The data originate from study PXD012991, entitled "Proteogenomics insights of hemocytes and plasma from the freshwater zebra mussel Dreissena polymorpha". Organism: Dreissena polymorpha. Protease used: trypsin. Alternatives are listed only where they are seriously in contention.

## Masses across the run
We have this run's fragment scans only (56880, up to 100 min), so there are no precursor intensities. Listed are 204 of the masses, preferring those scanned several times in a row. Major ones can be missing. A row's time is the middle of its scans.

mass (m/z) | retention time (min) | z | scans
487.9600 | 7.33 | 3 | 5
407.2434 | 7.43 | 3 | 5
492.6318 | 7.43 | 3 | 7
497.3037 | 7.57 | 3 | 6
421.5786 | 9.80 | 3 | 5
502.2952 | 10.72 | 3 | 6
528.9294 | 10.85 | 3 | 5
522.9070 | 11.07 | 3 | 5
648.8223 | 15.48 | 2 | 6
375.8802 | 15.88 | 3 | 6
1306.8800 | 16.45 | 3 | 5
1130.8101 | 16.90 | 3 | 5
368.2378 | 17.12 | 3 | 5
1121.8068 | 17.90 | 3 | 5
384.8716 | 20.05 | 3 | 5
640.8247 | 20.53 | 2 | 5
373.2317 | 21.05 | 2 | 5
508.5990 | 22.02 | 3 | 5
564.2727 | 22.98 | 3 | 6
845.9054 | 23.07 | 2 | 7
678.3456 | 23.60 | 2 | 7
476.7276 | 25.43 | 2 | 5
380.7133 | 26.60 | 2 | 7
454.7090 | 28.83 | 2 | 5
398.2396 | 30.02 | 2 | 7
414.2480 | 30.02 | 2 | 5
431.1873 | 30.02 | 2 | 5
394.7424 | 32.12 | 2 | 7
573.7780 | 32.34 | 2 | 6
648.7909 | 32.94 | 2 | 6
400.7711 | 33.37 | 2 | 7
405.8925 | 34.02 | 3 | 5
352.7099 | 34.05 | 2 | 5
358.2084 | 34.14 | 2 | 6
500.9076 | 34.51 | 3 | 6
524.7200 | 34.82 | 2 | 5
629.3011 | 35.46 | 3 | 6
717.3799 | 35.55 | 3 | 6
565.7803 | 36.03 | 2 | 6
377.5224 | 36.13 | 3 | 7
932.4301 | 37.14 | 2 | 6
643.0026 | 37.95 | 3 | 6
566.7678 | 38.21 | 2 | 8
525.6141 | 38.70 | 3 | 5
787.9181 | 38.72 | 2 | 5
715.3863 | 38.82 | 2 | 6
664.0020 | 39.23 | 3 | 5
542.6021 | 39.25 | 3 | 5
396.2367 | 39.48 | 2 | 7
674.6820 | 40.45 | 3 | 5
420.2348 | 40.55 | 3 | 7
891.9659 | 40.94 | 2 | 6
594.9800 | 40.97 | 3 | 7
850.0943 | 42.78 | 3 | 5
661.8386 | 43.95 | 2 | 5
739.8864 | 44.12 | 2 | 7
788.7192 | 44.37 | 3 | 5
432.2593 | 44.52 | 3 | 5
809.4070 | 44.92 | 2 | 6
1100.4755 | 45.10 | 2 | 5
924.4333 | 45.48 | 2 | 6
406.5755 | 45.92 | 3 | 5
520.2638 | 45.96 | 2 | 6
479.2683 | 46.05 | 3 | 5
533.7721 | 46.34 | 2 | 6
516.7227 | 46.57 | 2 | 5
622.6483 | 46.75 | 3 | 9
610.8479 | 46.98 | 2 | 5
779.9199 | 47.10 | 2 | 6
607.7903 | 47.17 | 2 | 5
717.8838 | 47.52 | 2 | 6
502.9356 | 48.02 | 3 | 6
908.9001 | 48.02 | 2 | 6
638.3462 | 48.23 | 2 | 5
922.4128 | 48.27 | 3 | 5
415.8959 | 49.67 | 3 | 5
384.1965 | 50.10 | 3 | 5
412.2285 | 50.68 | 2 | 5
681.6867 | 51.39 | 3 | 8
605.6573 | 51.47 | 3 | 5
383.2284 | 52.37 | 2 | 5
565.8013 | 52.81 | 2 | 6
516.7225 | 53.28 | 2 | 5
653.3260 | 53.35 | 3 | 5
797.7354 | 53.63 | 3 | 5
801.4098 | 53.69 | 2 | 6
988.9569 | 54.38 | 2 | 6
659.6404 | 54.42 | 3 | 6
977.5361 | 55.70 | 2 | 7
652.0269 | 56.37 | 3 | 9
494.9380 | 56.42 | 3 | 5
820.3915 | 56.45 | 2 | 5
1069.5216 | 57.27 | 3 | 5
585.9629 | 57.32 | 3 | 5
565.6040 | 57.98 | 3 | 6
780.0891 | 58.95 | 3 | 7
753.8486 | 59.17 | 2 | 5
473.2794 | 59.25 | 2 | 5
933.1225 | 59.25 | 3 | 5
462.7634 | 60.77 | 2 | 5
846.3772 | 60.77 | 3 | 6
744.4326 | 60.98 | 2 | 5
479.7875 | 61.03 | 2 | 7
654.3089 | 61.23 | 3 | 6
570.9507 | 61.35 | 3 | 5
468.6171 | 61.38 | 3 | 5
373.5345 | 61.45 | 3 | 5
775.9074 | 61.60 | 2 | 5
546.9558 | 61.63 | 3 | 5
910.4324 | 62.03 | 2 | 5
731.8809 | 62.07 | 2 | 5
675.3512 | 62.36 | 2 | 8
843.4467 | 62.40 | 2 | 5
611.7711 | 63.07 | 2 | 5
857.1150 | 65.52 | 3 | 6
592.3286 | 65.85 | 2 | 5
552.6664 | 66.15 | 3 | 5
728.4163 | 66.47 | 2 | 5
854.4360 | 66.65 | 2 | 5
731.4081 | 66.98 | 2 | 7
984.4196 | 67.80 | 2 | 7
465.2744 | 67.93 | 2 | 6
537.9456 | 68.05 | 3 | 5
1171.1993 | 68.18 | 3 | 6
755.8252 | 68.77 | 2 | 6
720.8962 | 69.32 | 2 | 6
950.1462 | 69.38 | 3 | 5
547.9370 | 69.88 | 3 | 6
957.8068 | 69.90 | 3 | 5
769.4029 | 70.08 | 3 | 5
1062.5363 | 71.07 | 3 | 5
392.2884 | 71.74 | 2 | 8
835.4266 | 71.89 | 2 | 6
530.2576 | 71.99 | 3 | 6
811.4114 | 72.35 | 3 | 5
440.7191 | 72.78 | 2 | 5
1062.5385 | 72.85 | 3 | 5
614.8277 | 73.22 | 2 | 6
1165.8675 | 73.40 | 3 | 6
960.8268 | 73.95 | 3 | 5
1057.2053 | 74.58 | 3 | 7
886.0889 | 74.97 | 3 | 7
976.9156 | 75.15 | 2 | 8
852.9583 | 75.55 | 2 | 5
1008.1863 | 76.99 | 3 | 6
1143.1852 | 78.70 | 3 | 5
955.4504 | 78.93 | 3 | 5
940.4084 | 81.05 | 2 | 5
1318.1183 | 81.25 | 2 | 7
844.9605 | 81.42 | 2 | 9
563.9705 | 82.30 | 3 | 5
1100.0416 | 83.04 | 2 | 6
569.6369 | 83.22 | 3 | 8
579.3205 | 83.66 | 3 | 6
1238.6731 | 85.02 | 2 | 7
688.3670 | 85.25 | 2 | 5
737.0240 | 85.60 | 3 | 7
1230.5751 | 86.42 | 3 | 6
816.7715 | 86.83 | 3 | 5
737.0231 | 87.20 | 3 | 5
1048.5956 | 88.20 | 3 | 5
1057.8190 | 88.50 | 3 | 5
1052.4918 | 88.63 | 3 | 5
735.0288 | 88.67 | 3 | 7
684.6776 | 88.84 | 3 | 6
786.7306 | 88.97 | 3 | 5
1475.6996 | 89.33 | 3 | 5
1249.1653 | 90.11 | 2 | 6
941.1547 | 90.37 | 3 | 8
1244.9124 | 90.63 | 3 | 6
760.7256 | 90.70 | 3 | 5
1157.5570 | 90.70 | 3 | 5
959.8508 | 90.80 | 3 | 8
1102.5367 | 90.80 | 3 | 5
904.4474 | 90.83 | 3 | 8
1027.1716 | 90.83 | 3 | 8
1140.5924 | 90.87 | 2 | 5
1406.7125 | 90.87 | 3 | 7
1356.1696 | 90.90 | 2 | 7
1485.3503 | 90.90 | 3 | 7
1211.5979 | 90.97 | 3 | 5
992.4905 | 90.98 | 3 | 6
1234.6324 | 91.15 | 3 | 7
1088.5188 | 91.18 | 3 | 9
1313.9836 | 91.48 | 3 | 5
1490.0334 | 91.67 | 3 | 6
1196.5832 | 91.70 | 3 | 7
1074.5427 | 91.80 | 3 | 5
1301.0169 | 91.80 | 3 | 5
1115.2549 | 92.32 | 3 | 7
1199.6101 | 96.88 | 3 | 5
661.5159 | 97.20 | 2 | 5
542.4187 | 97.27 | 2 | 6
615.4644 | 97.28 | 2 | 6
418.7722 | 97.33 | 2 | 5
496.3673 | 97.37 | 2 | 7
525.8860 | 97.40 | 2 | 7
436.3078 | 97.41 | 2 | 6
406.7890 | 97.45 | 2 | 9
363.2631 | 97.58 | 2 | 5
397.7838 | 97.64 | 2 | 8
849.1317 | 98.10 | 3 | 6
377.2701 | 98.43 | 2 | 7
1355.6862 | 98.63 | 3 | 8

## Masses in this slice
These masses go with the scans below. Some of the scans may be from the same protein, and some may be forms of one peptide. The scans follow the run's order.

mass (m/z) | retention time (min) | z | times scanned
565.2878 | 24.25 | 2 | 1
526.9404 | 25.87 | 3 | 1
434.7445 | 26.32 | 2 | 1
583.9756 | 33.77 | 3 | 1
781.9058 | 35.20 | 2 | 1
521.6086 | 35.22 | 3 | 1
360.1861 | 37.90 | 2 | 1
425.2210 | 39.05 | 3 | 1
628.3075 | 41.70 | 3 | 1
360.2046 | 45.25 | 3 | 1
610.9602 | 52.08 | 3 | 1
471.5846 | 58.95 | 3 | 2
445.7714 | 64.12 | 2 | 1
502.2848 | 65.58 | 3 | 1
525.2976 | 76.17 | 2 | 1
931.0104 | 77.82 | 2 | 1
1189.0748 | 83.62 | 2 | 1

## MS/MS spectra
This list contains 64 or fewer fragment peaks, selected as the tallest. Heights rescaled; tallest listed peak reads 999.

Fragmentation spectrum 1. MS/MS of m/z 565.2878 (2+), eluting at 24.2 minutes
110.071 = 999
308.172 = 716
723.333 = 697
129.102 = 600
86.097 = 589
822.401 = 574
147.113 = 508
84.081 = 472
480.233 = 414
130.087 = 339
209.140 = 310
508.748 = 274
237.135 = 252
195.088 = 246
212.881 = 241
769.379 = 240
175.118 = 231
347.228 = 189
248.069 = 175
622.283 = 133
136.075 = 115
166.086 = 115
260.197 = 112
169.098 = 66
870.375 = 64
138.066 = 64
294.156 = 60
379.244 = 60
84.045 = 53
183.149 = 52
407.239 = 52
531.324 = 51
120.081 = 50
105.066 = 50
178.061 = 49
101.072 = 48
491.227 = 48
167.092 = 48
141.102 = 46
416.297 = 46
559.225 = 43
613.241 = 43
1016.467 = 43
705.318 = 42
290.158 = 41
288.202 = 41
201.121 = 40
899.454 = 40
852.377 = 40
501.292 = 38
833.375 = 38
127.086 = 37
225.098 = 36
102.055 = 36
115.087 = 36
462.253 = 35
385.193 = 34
Identified fragments:
147.113	y1
260.197	y2
347.228	y3
462.253	y4
622.283	y5
723.333	y6
822.401	y7
480.233	y8²⁺
508.748	y9²⁺
308.172	b3
407.239	b4
870.375	b8
129.102	y1-H2O
130.087	y1-NH3
705.318	y6-H2O
290.158	b3-H2O
379.244	a4
167.092	internal GH-CO
195.088	internal GH
201.121	internal VT
209.140	internal HV-CO
237.135	internal HV
294.156	internal GHV
84.081	Imm-K-NH3
86.097	Imm-L/I
110.071	Imm-H
Candidate sequences:
1. LGHVTC[+57.0215]DSLK, probability 99%
Source protein: Tyrosine--tRNA ligase (DPMN_053315, A0A9D4CL67)

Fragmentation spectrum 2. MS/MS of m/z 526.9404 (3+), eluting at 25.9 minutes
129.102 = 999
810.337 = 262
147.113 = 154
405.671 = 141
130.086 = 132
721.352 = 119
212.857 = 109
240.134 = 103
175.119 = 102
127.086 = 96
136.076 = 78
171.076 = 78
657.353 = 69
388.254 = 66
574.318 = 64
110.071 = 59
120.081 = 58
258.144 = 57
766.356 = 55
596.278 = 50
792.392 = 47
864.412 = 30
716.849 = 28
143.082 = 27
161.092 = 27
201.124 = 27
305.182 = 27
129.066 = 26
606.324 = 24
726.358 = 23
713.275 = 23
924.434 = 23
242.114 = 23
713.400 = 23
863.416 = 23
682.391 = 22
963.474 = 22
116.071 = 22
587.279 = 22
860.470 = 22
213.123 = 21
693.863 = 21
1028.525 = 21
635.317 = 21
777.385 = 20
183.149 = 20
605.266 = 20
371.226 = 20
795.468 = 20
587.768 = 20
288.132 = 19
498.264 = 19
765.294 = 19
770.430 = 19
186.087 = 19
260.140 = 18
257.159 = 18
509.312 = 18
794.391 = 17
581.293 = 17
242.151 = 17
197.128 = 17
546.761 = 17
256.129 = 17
Identified fragments:
147.113	y1
388.254	y3
574.318	y5
721.352	y6
963.474	y8
546.761	y9²⁺
596.278	b10²⁺
716.849	b12²⁺
129.102	y1-H2O
130.086	y1-NH3
257.159	y2-H2O
258.144	y2-NH3
371.226	y3-NH3
657.353	y6-CH4SO
1028.525	y9-CH4SO
213.123	b2-NH3
587.279	b10-H2O²⁺
587.768	b10-NH3²⁺
Candidate sequences:
1. KTEKEELM[+15.9949]ADLQK, probability 99%
Source protein: Uncharacterized protein (DPMN_056791, A0A9D4CV33)

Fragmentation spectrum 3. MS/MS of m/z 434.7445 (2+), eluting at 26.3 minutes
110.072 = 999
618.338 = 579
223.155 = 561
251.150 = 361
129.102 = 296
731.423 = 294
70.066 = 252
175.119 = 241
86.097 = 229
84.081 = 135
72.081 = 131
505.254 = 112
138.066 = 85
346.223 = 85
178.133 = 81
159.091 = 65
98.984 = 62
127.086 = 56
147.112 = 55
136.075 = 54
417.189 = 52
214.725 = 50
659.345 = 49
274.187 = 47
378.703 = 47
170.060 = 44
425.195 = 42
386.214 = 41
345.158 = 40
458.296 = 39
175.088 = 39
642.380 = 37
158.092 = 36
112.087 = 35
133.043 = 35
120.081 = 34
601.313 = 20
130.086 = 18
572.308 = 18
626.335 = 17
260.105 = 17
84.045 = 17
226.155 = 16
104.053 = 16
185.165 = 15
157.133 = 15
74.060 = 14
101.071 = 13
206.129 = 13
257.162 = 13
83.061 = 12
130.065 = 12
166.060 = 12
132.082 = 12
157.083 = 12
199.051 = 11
Identified fragments:
175.119	y1
274.187	y2
505.254	y4
618.338	y5
731.423	y6
251.150	b2
158.092	y1-NH3
257.162	y2-NH3
417.189	y3-NH3
601.313	y5-NH3
346.223	b3-H2O
223.155	a2
260.105	internal C[+57.0215]V
345.158	internal LAC[+57.0215]
72.081	Imm-V
86.097	Imm-L/I
110.072	Imm-H
112.087	Imm-R-NH3
133.043	Imm-C(cam)
Candidate sequences:
1. HLLAC[+57.0215]VR, probability 85%
Source protein: Alanine--glyoxylate aminotransferase (DPMN_090540, A0A9D4KY91)

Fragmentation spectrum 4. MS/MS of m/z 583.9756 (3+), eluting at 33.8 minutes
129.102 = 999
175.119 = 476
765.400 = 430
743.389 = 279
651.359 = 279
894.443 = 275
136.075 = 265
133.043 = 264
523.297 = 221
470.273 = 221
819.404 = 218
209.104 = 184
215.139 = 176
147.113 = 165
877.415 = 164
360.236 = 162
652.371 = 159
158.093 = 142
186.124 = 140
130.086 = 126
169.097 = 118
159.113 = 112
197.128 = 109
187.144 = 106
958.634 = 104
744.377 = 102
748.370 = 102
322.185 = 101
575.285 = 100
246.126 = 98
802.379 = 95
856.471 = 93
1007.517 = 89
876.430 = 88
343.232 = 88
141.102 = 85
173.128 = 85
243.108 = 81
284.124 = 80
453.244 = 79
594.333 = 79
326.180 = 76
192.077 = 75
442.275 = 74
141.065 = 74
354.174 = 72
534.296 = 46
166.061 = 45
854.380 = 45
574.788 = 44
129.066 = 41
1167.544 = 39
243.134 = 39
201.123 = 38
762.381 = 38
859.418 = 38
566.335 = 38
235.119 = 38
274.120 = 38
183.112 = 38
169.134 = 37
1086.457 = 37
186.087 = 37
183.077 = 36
Identified fragments:
175.119	y1
360.236	y3
523.297	y4
594.333	y5
651.359	y6
326.180	y6²⁺
765.400	y7
894.443	y8
1007.517	y9
1167.544	y10
186.124	b2
470.273	b5
743.389	b7
856.471	b8
158.093	y1-NH3
748.370	y7-NH3
876.430	y8-H2O
877.415	y8-NH3
575.285	y10-H2O²⁺
169.097	b2-NH3
354.174	b4-NH3
453.244	b5-NH3
566.335	b6-NH3
442.275	a5
129.066	internal GA
186.087	internal AN
215.139	internal IE-CO
243.108	internal GAN
243.134	internal IE
246.126	internal LC[+57.0215]-CO
274.120	internal LC[+57.0215]
133.043	Imm-C(cam)
136.075	Imm-Y
Candidate sequences:
1. KGANVLC[+57.0215]IENGAYGKR, probability 99%
Source protein: Alanine--glyoxylate aminotransferase (DPMN_090540, A0A9D4KY91)

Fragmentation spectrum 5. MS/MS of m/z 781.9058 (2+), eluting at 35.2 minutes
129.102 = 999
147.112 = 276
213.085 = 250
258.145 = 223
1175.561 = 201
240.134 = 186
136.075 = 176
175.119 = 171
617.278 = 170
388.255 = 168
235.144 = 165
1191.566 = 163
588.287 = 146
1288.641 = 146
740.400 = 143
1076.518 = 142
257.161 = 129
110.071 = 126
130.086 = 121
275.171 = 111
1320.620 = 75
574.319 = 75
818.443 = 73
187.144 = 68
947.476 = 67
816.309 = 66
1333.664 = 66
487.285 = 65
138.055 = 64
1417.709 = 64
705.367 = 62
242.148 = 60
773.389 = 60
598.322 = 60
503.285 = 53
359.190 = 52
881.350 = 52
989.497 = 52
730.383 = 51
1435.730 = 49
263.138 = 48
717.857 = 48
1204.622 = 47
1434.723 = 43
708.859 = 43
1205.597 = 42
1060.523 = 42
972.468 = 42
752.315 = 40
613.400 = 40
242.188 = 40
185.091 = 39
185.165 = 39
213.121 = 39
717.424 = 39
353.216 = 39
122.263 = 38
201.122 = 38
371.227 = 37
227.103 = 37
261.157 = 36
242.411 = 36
Relative to scan 2, this peptide measures about 16.00 Da lighter. Recurring here: that scan's y1, y3 and y5. Shifted by that mass, divided by the ion's charge: scan 2's b10²⁺ to 588.287, b12²⁺ to 708.859, y8 to 947.476.
Identified fragments:
147.112	y1
275.171	y2
388.255	y3
503.285	y4
574.319	y5
705.367	y6
818.443	y7
947.476	y8
1076.518	y9
1204.622	y10
1333.664	y11
1434.723	y12
717.857	y12²⁺
359.190	b3
487.285	b4
989.497	b8
1060.523	b9
1175.561	b10
588.287	b10²⁺
1288.641	b11
708.859	b12²⁺
129.102	y1-H2O
130.086	y1-NH3
257.161	y2-H2O
258.145	y2-NH3
371.227	y3-NH3
1417.709	y12-NH3
213.121	b2-NH3
598.322	b5-H2O
972.468	b8-NH3
773.389	parent-NH3²⁺
242.148	internal LQ
1435.730	y12 iso1
Candidate sequences:
1. KTEKEELMADLQK, probability 99%
Source protein: Uncharacterized protein (DPMN_056791, A0A9D4CV33)

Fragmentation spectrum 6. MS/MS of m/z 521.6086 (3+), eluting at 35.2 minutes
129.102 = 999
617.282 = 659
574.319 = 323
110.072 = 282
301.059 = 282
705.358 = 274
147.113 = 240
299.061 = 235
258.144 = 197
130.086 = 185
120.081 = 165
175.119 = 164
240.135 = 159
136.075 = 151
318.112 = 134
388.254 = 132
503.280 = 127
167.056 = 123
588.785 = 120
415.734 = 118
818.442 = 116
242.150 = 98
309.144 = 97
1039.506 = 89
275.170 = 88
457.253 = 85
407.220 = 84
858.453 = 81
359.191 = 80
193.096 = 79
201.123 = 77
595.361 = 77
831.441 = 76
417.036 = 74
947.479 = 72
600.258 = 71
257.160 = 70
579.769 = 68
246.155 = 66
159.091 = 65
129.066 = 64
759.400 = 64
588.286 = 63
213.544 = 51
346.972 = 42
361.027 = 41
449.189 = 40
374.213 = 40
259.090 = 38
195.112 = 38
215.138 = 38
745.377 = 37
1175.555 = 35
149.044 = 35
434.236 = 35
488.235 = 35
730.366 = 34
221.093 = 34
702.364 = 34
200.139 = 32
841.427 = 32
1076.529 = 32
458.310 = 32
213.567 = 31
Same neutral mass as scan 5, in a different charge state and at about the same time. Recurring here: that scan's y2, y3, y4, y5, y6, y7, y8 and y9.
Identified fragments:
147.113	y1
275.170	y2
388.254	y3
503.280	y4
574.319	y5
705.358	y6
818.442	y7
947.479	y8
1076.529	y9
359.191	b3
745.377	b6
858.453	b7
1175.555	b10
588.286	b10²⁺
129.102	y1-H2O
130.086	y1-NH3
257.160	y2-H2O
258.144	y2-NH3
841.427	b7-NH3
579.769	b10-NH3²⁺
318.112	internal MAD
488.235	internal TEKE
Candidate sequences:
1. KTEKEELMADLQK, probability 99%
Source protein: Uncharacterized protein (DPMN_056791, A0A9D4CV33)

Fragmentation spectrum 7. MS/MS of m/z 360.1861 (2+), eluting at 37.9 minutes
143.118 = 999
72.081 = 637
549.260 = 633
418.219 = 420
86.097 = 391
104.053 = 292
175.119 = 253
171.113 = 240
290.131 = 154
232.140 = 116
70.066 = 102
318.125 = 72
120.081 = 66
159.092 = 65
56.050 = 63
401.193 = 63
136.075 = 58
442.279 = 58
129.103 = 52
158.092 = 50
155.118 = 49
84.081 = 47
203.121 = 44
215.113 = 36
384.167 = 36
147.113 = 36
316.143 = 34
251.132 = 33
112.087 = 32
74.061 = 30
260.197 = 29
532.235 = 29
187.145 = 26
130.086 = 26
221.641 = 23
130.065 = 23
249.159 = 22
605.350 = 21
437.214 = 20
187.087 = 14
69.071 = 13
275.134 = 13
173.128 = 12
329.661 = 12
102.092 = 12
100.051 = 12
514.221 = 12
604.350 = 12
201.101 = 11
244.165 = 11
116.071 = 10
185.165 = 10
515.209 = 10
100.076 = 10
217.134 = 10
Identified fragments: no ion series assigned
Candidate sequences: no reliable match

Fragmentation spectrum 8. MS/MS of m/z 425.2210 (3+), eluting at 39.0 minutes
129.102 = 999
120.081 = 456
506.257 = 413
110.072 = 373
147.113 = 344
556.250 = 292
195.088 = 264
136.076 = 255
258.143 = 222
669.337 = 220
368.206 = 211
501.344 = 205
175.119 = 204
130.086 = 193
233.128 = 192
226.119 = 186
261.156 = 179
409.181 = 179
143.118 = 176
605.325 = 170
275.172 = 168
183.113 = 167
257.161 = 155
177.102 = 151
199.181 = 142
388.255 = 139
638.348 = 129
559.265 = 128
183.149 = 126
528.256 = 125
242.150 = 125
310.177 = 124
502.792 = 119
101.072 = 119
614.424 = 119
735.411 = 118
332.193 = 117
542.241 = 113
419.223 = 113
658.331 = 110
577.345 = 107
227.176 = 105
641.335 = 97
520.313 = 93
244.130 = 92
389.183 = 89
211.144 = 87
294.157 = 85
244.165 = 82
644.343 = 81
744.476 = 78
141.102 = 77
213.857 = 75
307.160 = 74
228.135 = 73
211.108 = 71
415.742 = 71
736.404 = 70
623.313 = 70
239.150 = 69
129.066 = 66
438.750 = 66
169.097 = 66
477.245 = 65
Identified fragments:
147.113	y1
261.156	y2
332.193	y3
419.223	y4
506.257	y5
605.325	y6
195.088	b2
294.157	b3
409.181	b4
556.250	b5
669.337	b6
129.102	y1-H2O
130.086	y1-NH3
244.130	y2-NH3
528.256	a5
110.072	Imm-H
120.081	Imm-F
Candidate sequences:
1. GHVDFLVSSANK, probability 99%
Source protein: Alanine--glyoxylate aminotransferase (DPMN_090540, A0A9D4KY91)

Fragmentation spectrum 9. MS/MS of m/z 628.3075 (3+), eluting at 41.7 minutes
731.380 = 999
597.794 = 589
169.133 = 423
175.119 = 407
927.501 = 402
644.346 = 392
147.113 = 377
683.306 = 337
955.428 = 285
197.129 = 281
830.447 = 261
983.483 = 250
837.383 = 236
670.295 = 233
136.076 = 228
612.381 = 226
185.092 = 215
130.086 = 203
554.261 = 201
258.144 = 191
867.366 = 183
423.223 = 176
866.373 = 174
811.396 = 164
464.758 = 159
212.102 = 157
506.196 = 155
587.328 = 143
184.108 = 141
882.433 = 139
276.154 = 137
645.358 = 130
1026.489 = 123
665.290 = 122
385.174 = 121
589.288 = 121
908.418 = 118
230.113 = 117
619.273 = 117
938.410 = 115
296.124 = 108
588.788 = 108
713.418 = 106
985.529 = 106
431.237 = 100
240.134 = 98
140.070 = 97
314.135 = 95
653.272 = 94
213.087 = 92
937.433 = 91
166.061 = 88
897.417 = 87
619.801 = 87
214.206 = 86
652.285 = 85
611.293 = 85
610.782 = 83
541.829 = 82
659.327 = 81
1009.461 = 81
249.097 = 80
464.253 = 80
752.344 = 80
Identified fragments: no ion series assigned
Candidate sequences: none found

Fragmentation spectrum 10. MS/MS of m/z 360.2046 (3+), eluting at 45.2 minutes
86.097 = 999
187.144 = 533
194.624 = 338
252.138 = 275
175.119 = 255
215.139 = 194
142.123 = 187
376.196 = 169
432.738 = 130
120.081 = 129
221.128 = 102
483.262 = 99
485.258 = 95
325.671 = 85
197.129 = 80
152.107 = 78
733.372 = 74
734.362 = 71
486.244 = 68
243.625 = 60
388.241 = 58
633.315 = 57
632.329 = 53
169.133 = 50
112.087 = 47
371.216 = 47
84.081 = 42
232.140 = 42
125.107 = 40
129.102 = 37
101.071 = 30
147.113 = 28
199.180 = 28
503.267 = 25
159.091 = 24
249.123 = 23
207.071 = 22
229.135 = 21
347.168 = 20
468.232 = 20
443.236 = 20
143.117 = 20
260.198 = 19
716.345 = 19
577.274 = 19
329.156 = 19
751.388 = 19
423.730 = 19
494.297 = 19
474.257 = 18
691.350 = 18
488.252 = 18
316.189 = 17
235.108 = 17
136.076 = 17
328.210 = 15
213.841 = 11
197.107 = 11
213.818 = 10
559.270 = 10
Identified fragments:
147.113	y1
260.198	y2
325.671	y5²⁺
751.388	y6
376.196	y6²⁺
432.738	y7²⁺
483.262	y8²⁺
215.139	b2
129.102	y1-H2O
633.315	y5-NH3
733.372	y6-H2O
734.362	y6-NH3
423.730	y7-H2O²⁺
474.257	y8-H2O²⁺
197.129	b2-H2O
187.144	a2
316.189	internal TIT
84.081	Imm-K-NH3
86.097	Imm-L/I
Candidate sequences:
1. LTITC[+57.0215]VMIK, probability 45%
2. LITTC[+57.0215]VMIK, probability 25%
3. ITISRMTTR, probability 5%

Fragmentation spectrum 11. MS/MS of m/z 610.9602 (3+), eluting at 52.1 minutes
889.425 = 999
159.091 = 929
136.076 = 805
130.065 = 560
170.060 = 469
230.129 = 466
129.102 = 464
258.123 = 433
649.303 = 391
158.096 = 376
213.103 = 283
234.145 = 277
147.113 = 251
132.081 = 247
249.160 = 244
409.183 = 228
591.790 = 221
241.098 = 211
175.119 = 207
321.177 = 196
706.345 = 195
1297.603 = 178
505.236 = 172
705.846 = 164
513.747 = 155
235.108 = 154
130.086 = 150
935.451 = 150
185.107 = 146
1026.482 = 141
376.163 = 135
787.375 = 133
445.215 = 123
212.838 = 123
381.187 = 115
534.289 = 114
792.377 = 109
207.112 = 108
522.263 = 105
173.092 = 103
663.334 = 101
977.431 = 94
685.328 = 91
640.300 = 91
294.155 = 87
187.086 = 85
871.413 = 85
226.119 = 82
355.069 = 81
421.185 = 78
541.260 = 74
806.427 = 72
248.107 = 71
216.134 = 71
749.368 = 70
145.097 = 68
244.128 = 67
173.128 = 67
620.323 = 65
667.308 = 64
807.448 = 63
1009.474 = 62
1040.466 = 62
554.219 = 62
Identified fragments:
175.119	y1
591.790	y10²⁺
1297.603	y11
649.303	y11²⁺
705.846	y12²⁺
749.368	y13²⁺
534.289	b5
1009.474	b9
158.096	y1-NH3
640.300	y11-H2O²⁺
136.076	Imm-Y
706.345	y12²⁺ iso1
Candidate sequences:
1. VAYSIDC[+57.0215]ISFANVTDR, probability 30%
2. HDPAHSFQRFDTASSK, probability 25%
Different peptides fit this precursor.
Source protein: Uncharacterized protein (DPMN_102527, A0A9D4LN22), if the peptide is right

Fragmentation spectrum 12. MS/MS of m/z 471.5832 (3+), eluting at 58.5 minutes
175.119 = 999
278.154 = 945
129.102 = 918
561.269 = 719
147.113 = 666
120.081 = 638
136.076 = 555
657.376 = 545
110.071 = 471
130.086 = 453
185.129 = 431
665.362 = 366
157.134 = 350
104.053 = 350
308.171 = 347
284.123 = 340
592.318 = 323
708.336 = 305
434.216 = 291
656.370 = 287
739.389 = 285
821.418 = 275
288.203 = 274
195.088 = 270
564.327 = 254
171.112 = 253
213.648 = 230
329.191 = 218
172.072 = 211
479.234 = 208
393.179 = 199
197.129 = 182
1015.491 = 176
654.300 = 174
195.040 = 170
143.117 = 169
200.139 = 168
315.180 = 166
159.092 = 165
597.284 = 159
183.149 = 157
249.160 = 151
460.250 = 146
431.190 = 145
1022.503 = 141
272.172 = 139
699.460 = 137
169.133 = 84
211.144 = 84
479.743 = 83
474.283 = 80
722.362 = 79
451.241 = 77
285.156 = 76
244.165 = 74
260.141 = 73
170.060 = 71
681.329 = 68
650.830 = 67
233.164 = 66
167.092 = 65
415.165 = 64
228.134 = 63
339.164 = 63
Identified fragments:
147.113	y1
278.154	y2
393.179	y3
561.269	y5
708.336	y6
821.418	y7
479.743	y8²⁺
1015.491	y9
171.112	b2
285.156	b3
592.318	b6
129.102	y1-H2O
130.086	y1-NH3
260.141	y2-H2O
143.117	a2
564.327	a6
284.123	internal PAD
308.171	internal IGH
415.165	internal PADM
431.190	internal FPAD
104.053	Imm-M
110.071	Imm-H
120.081	Imm-F
Candidate sequences:
1. IGNIGHLFPADMK, probability 99%
Source protein: Alanine--glyoxylate aminotransferase (DPMN_090540, A0A9D4KY91)

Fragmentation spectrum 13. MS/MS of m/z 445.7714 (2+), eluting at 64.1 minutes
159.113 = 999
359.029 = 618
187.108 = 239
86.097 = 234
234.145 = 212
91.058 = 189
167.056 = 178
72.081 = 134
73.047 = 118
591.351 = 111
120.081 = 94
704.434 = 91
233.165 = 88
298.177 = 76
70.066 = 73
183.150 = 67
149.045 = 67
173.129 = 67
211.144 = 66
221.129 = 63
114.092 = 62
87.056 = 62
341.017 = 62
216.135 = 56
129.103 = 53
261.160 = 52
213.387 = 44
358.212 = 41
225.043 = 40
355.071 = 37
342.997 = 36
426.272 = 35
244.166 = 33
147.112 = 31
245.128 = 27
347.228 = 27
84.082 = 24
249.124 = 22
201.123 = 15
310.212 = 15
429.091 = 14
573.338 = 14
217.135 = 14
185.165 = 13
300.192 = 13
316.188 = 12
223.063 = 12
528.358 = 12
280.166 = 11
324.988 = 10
Identified fragments:
147.112	y1
234.145	y2
347.228	y3
591.351	y5
704.434	y6
187.108	b2
300.192	b3
129.103	y1-H2O
216.135	y2-H2O
426.272	y4-H2O
573.338	y5-H2O
159.113	a2
173.129	internal LS-CO
183.150	internal PL-CO
201.123	internal LS
211.144	internal PL
217.135	internal FP-CO
233.165	internal LF-CO
245.128	internal FP
261.160	internal LF
280.166	internal PLS-H2O
298.177	internal PLS
358.212	internal LFP
70.066	Imm-P
72.081	Imm-V
84.082	Imm-K-NH3
86.097	Imm-L/I
120.081	Imm-F
Candidate sequences:
1. SVLFPLSK, probability 65%
Source protein: Tyrosine--tRNA ligase (DPMN_053315, A0A9D4CL67), if the peptide is right

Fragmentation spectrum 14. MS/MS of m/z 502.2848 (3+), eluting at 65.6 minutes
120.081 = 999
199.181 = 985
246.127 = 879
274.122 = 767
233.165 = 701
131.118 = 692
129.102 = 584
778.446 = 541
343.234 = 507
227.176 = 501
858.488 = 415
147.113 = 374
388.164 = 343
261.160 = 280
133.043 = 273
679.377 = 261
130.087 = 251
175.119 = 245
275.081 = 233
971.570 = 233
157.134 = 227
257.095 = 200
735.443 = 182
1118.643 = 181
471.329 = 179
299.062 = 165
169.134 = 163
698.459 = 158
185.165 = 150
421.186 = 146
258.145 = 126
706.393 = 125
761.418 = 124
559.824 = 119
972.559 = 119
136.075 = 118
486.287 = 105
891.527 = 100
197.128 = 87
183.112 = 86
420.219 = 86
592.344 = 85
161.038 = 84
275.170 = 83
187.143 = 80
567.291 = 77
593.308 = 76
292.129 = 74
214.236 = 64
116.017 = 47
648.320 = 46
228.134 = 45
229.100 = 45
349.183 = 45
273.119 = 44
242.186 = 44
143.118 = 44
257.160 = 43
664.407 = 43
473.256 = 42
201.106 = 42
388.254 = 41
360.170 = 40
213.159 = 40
Identified fragments:
147.113	y1
343.234	y3
471.329	y4
698.459	y6
858.488	y7
971.570	y8
486.287	y8²⁺
1118.643	y9
559.824	y9²⁺
274.122	b2
129.102	y1-H2O
130.087	y1-NH3
246.127	a2
388.164	internal LC[+57.0215]N
120.081	Imm-F
133.043	Imm-C(cam)
Candidate sequences:
1. LC[+57.0215]IFLC[+57.0215]NLKPVK, probability 99%
Source protein: Tyrosine--tRNA ligase (DPMN_053315, A0A9D4CL67)

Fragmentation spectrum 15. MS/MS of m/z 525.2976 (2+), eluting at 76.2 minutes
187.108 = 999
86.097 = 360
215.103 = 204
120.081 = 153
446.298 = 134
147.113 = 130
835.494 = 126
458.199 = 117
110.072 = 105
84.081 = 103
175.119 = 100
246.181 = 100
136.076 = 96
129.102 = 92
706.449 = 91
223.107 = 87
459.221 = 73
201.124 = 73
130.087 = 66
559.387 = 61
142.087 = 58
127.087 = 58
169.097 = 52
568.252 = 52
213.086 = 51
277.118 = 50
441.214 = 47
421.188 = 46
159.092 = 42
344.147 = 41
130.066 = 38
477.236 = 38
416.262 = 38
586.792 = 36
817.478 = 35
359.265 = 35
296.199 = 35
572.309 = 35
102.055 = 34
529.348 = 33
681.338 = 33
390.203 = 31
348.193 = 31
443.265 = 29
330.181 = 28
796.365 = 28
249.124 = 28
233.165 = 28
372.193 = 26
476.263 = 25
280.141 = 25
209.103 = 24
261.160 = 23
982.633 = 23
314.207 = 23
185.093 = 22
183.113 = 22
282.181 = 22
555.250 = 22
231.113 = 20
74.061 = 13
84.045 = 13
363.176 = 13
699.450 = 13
Identified fragments:
147.113	y1
246.181	y2
359.265	y3
446.298	y4
559.387	y5
706.449	y6
835.494	y7
215.103	b2
344.147	b3
129.102	y1-H2O
130.087	y1-NH3
817.478	y7-H2O
187.108	a2
183.113	internal IS-H2O
201.124	internal IS
233.165	internal FI-CO
249.124	internal EF-CO
261.160	internal FI
277.118	internal EF
296.199	internal ISL-H2O
314.207	internal ISL
330.181	internal FIS-H2O
348.193	internal FIS
372.193	internal EFI-H2O
390.203	internal EFI
477.236	internal EFIS
84.045	Imm-E-H2O
84.081	Imm-K-NH3
86.097	Imm-L/I
102.055	Imm-E
120.081	Imm-F
Candidate sequences:
1. DVEFISLVK, probability 99%
Source protein: Alanine--glyoxylate aminotransferase (DPMN_090540, A0A9D4KY91)
Likely co-fragmented peptide: AAHTLWPDLFMDR, charge 3, m/z 524.92; its peaks: y1 175.119, b3 280.141, y3 421.188, y4 568.252, y5 681.338, y6 796.365

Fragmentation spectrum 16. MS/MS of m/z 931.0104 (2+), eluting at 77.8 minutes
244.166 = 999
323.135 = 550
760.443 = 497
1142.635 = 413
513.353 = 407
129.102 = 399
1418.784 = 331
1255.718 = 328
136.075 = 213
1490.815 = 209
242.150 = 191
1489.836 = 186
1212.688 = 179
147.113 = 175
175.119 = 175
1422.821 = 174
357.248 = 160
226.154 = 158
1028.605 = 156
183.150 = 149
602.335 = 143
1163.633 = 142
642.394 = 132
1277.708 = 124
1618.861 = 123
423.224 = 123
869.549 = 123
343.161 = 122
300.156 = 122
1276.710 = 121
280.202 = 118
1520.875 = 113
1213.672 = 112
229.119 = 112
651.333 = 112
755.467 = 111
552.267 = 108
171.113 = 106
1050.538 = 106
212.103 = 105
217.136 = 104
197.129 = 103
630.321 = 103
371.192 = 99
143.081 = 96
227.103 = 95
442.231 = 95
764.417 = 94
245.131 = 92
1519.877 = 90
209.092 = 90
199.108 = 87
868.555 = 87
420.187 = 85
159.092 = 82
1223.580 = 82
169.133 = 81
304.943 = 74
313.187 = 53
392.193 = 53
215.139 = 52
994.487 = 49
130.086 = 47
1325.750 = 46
Identified fragments:
147.113	y1
513.353	y4
642.394	y5
868.555	y7
1142.635	y9
1255.718	y10
1418.784	y11
1618.861	y13
143.081	b2
242.150	b3
371.192	b4
442.231	b5
129.102	y1-H2O
130.086	y1-NH3
300.156	internal AVE
136.075	Imm-Y
Candidate sequences:
1. AAVEAYLNC[+57.0215]LLEPIRK picked at isotope +1, probability 99%
Source protein: Tyrosine--tRNA ligase (DPMN_053315, A0A9D4CL67)

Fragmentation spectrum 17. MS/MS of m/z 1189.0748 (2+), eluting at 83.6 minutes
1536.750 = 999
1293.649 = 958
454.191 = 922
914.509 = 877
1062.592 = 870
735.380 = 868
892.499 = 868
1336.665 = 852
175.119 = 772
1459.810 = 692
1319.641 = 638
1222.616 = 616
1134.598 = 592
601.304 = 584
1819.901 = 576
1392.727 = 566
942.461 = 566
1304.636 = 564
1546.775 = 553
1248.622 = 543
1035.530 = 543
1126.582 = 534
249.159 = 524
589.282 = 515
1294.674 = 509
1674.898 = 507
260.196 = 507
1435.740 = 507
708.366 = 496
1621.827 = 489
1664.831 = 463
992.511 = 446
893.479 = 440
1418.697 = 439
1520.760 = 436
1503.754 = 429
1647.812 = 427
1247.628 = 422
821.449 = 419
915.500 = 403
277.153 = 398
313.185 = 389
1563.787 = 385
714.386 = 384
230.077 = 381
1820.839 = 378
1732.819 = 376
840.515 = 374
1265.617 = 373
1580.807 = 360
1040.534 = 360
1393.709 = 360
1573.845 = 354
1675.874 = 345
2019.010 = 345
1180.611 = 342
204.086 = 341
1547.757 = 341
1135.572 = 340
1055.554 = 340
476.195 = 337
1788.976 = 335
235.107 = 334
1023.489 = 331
Identified fragments:
175.119	y1
1248.622	y10
1418.697	y12
1547.757	y13
1820.839	y16
313.185	b3
Candidate sequences:
1. VVNMLSGEELGAEWTWSQ[+0.9840]ALR, probability 25%
2. VVNMLSGEELGAEWTWSQALR picked at isotope +1, probability 20%
3. VVN[+0.9840]MLSGEELGAEWTWSQALR, probability 10%
4. NDLQDLFHIDIDEFGC[+57.0215]RLR picked at isotope +1, probability 5%
Source protein: Uncharacterized protein (DPMN_173831, A0A9D4IEK4), if the peptide is right

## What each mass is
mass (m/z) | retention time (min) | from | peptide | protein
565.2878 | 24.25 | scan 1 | LGHVTC[+57.0215]DSLK | Tyrosine--tRNA ligase (A0A9D4CL67)
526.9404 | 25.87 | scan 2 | KTEKEELM[+15.9949]ADLQK | Uncharacterized protein (A0A9D4CV33)
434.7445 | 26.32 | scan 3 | HLLAC[+57.0215]VR | Alanine--glyoxylate aminotransferase (A0A9D4KY91)
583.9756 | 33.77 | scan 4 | KGANVLC[+57.0215]IENGAYGKR | Alanine--glyoxylate aminotransferase (A0A9D4KY91)
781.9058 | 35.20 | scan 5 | KTEKEELMADLQK | Uncharacterized protein (A0A9D4CV33)
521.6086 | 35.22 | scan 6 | KTEKEELMADLQK | Uncharacterized protein (A0A9D4CV33)
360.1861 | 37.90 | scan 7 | unlabelled | -
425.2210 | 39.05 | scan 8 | GHVDFLVSSANK | Alanine--glyoxylate aminotransferase (A0A9D4KY91)
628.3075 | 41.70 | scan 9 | unlabelled | -
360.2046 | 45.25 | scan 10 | LTITC[+57.0215]VMIK (only a guess) | -
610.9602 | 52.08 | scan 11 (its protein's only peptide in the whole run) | VAYSIDC[+57.0215]ISFANVTDR (only a guess) | Uncharacterized protein (A0A9D4LN22), if the peptide is right (rests on one peptide)
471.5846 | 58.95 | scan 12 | IGNIGHLFPADMK | Alanine--glyoxylate aminotransferase (A0A9D4KY91)
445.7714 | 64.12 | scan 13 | SVLFPLSK (uncertain) | Tyrosine--tRNA ligase (A0A9D4CL67), if the peptide is right
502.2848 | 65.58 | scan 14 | LC[+57.0215]IFLC[+57.0215]NLKPVK | Tyrosine--tRNA ligase (A0A9D4CL67)
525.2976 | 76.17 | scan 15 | DVEFISLVK | Alanine--glyoxylate aminotransferase (A0A9D4KY91)
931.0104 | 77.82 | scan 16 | AAVEAYLNC[+57.0215]LLEPIRK picked at isotope +1 | Tyrosine--tRNA ligase (A0A9D4CL67)
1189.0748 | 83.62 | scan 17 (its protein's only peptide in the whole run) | VVNMLSGEELGAEWTWSQ[+0.9840]ALR (only a guess) | Uncharacterized protein (A0A9D4IEK4), if the peptide is right (rests on one peptide)

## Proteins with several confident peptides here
- Scans 1, 14 and 16: 3 peptides of Tyrosine--tRNA ligase (DPMN_053315, A0A9D4CL67). These scans cover residues 322-337, 430-441 and 523-532 of its 537 residues. Scan 13 may belong here too.
- Scans 3, 4, 8, 12 and 15: 5 peptides of Alanine--glyoxylate aminotransferase (DPMN_090540, A0A9D4KY91). These scans cover residues 65-73, 114-129, 219-230 and 376-395 of its 408 residues.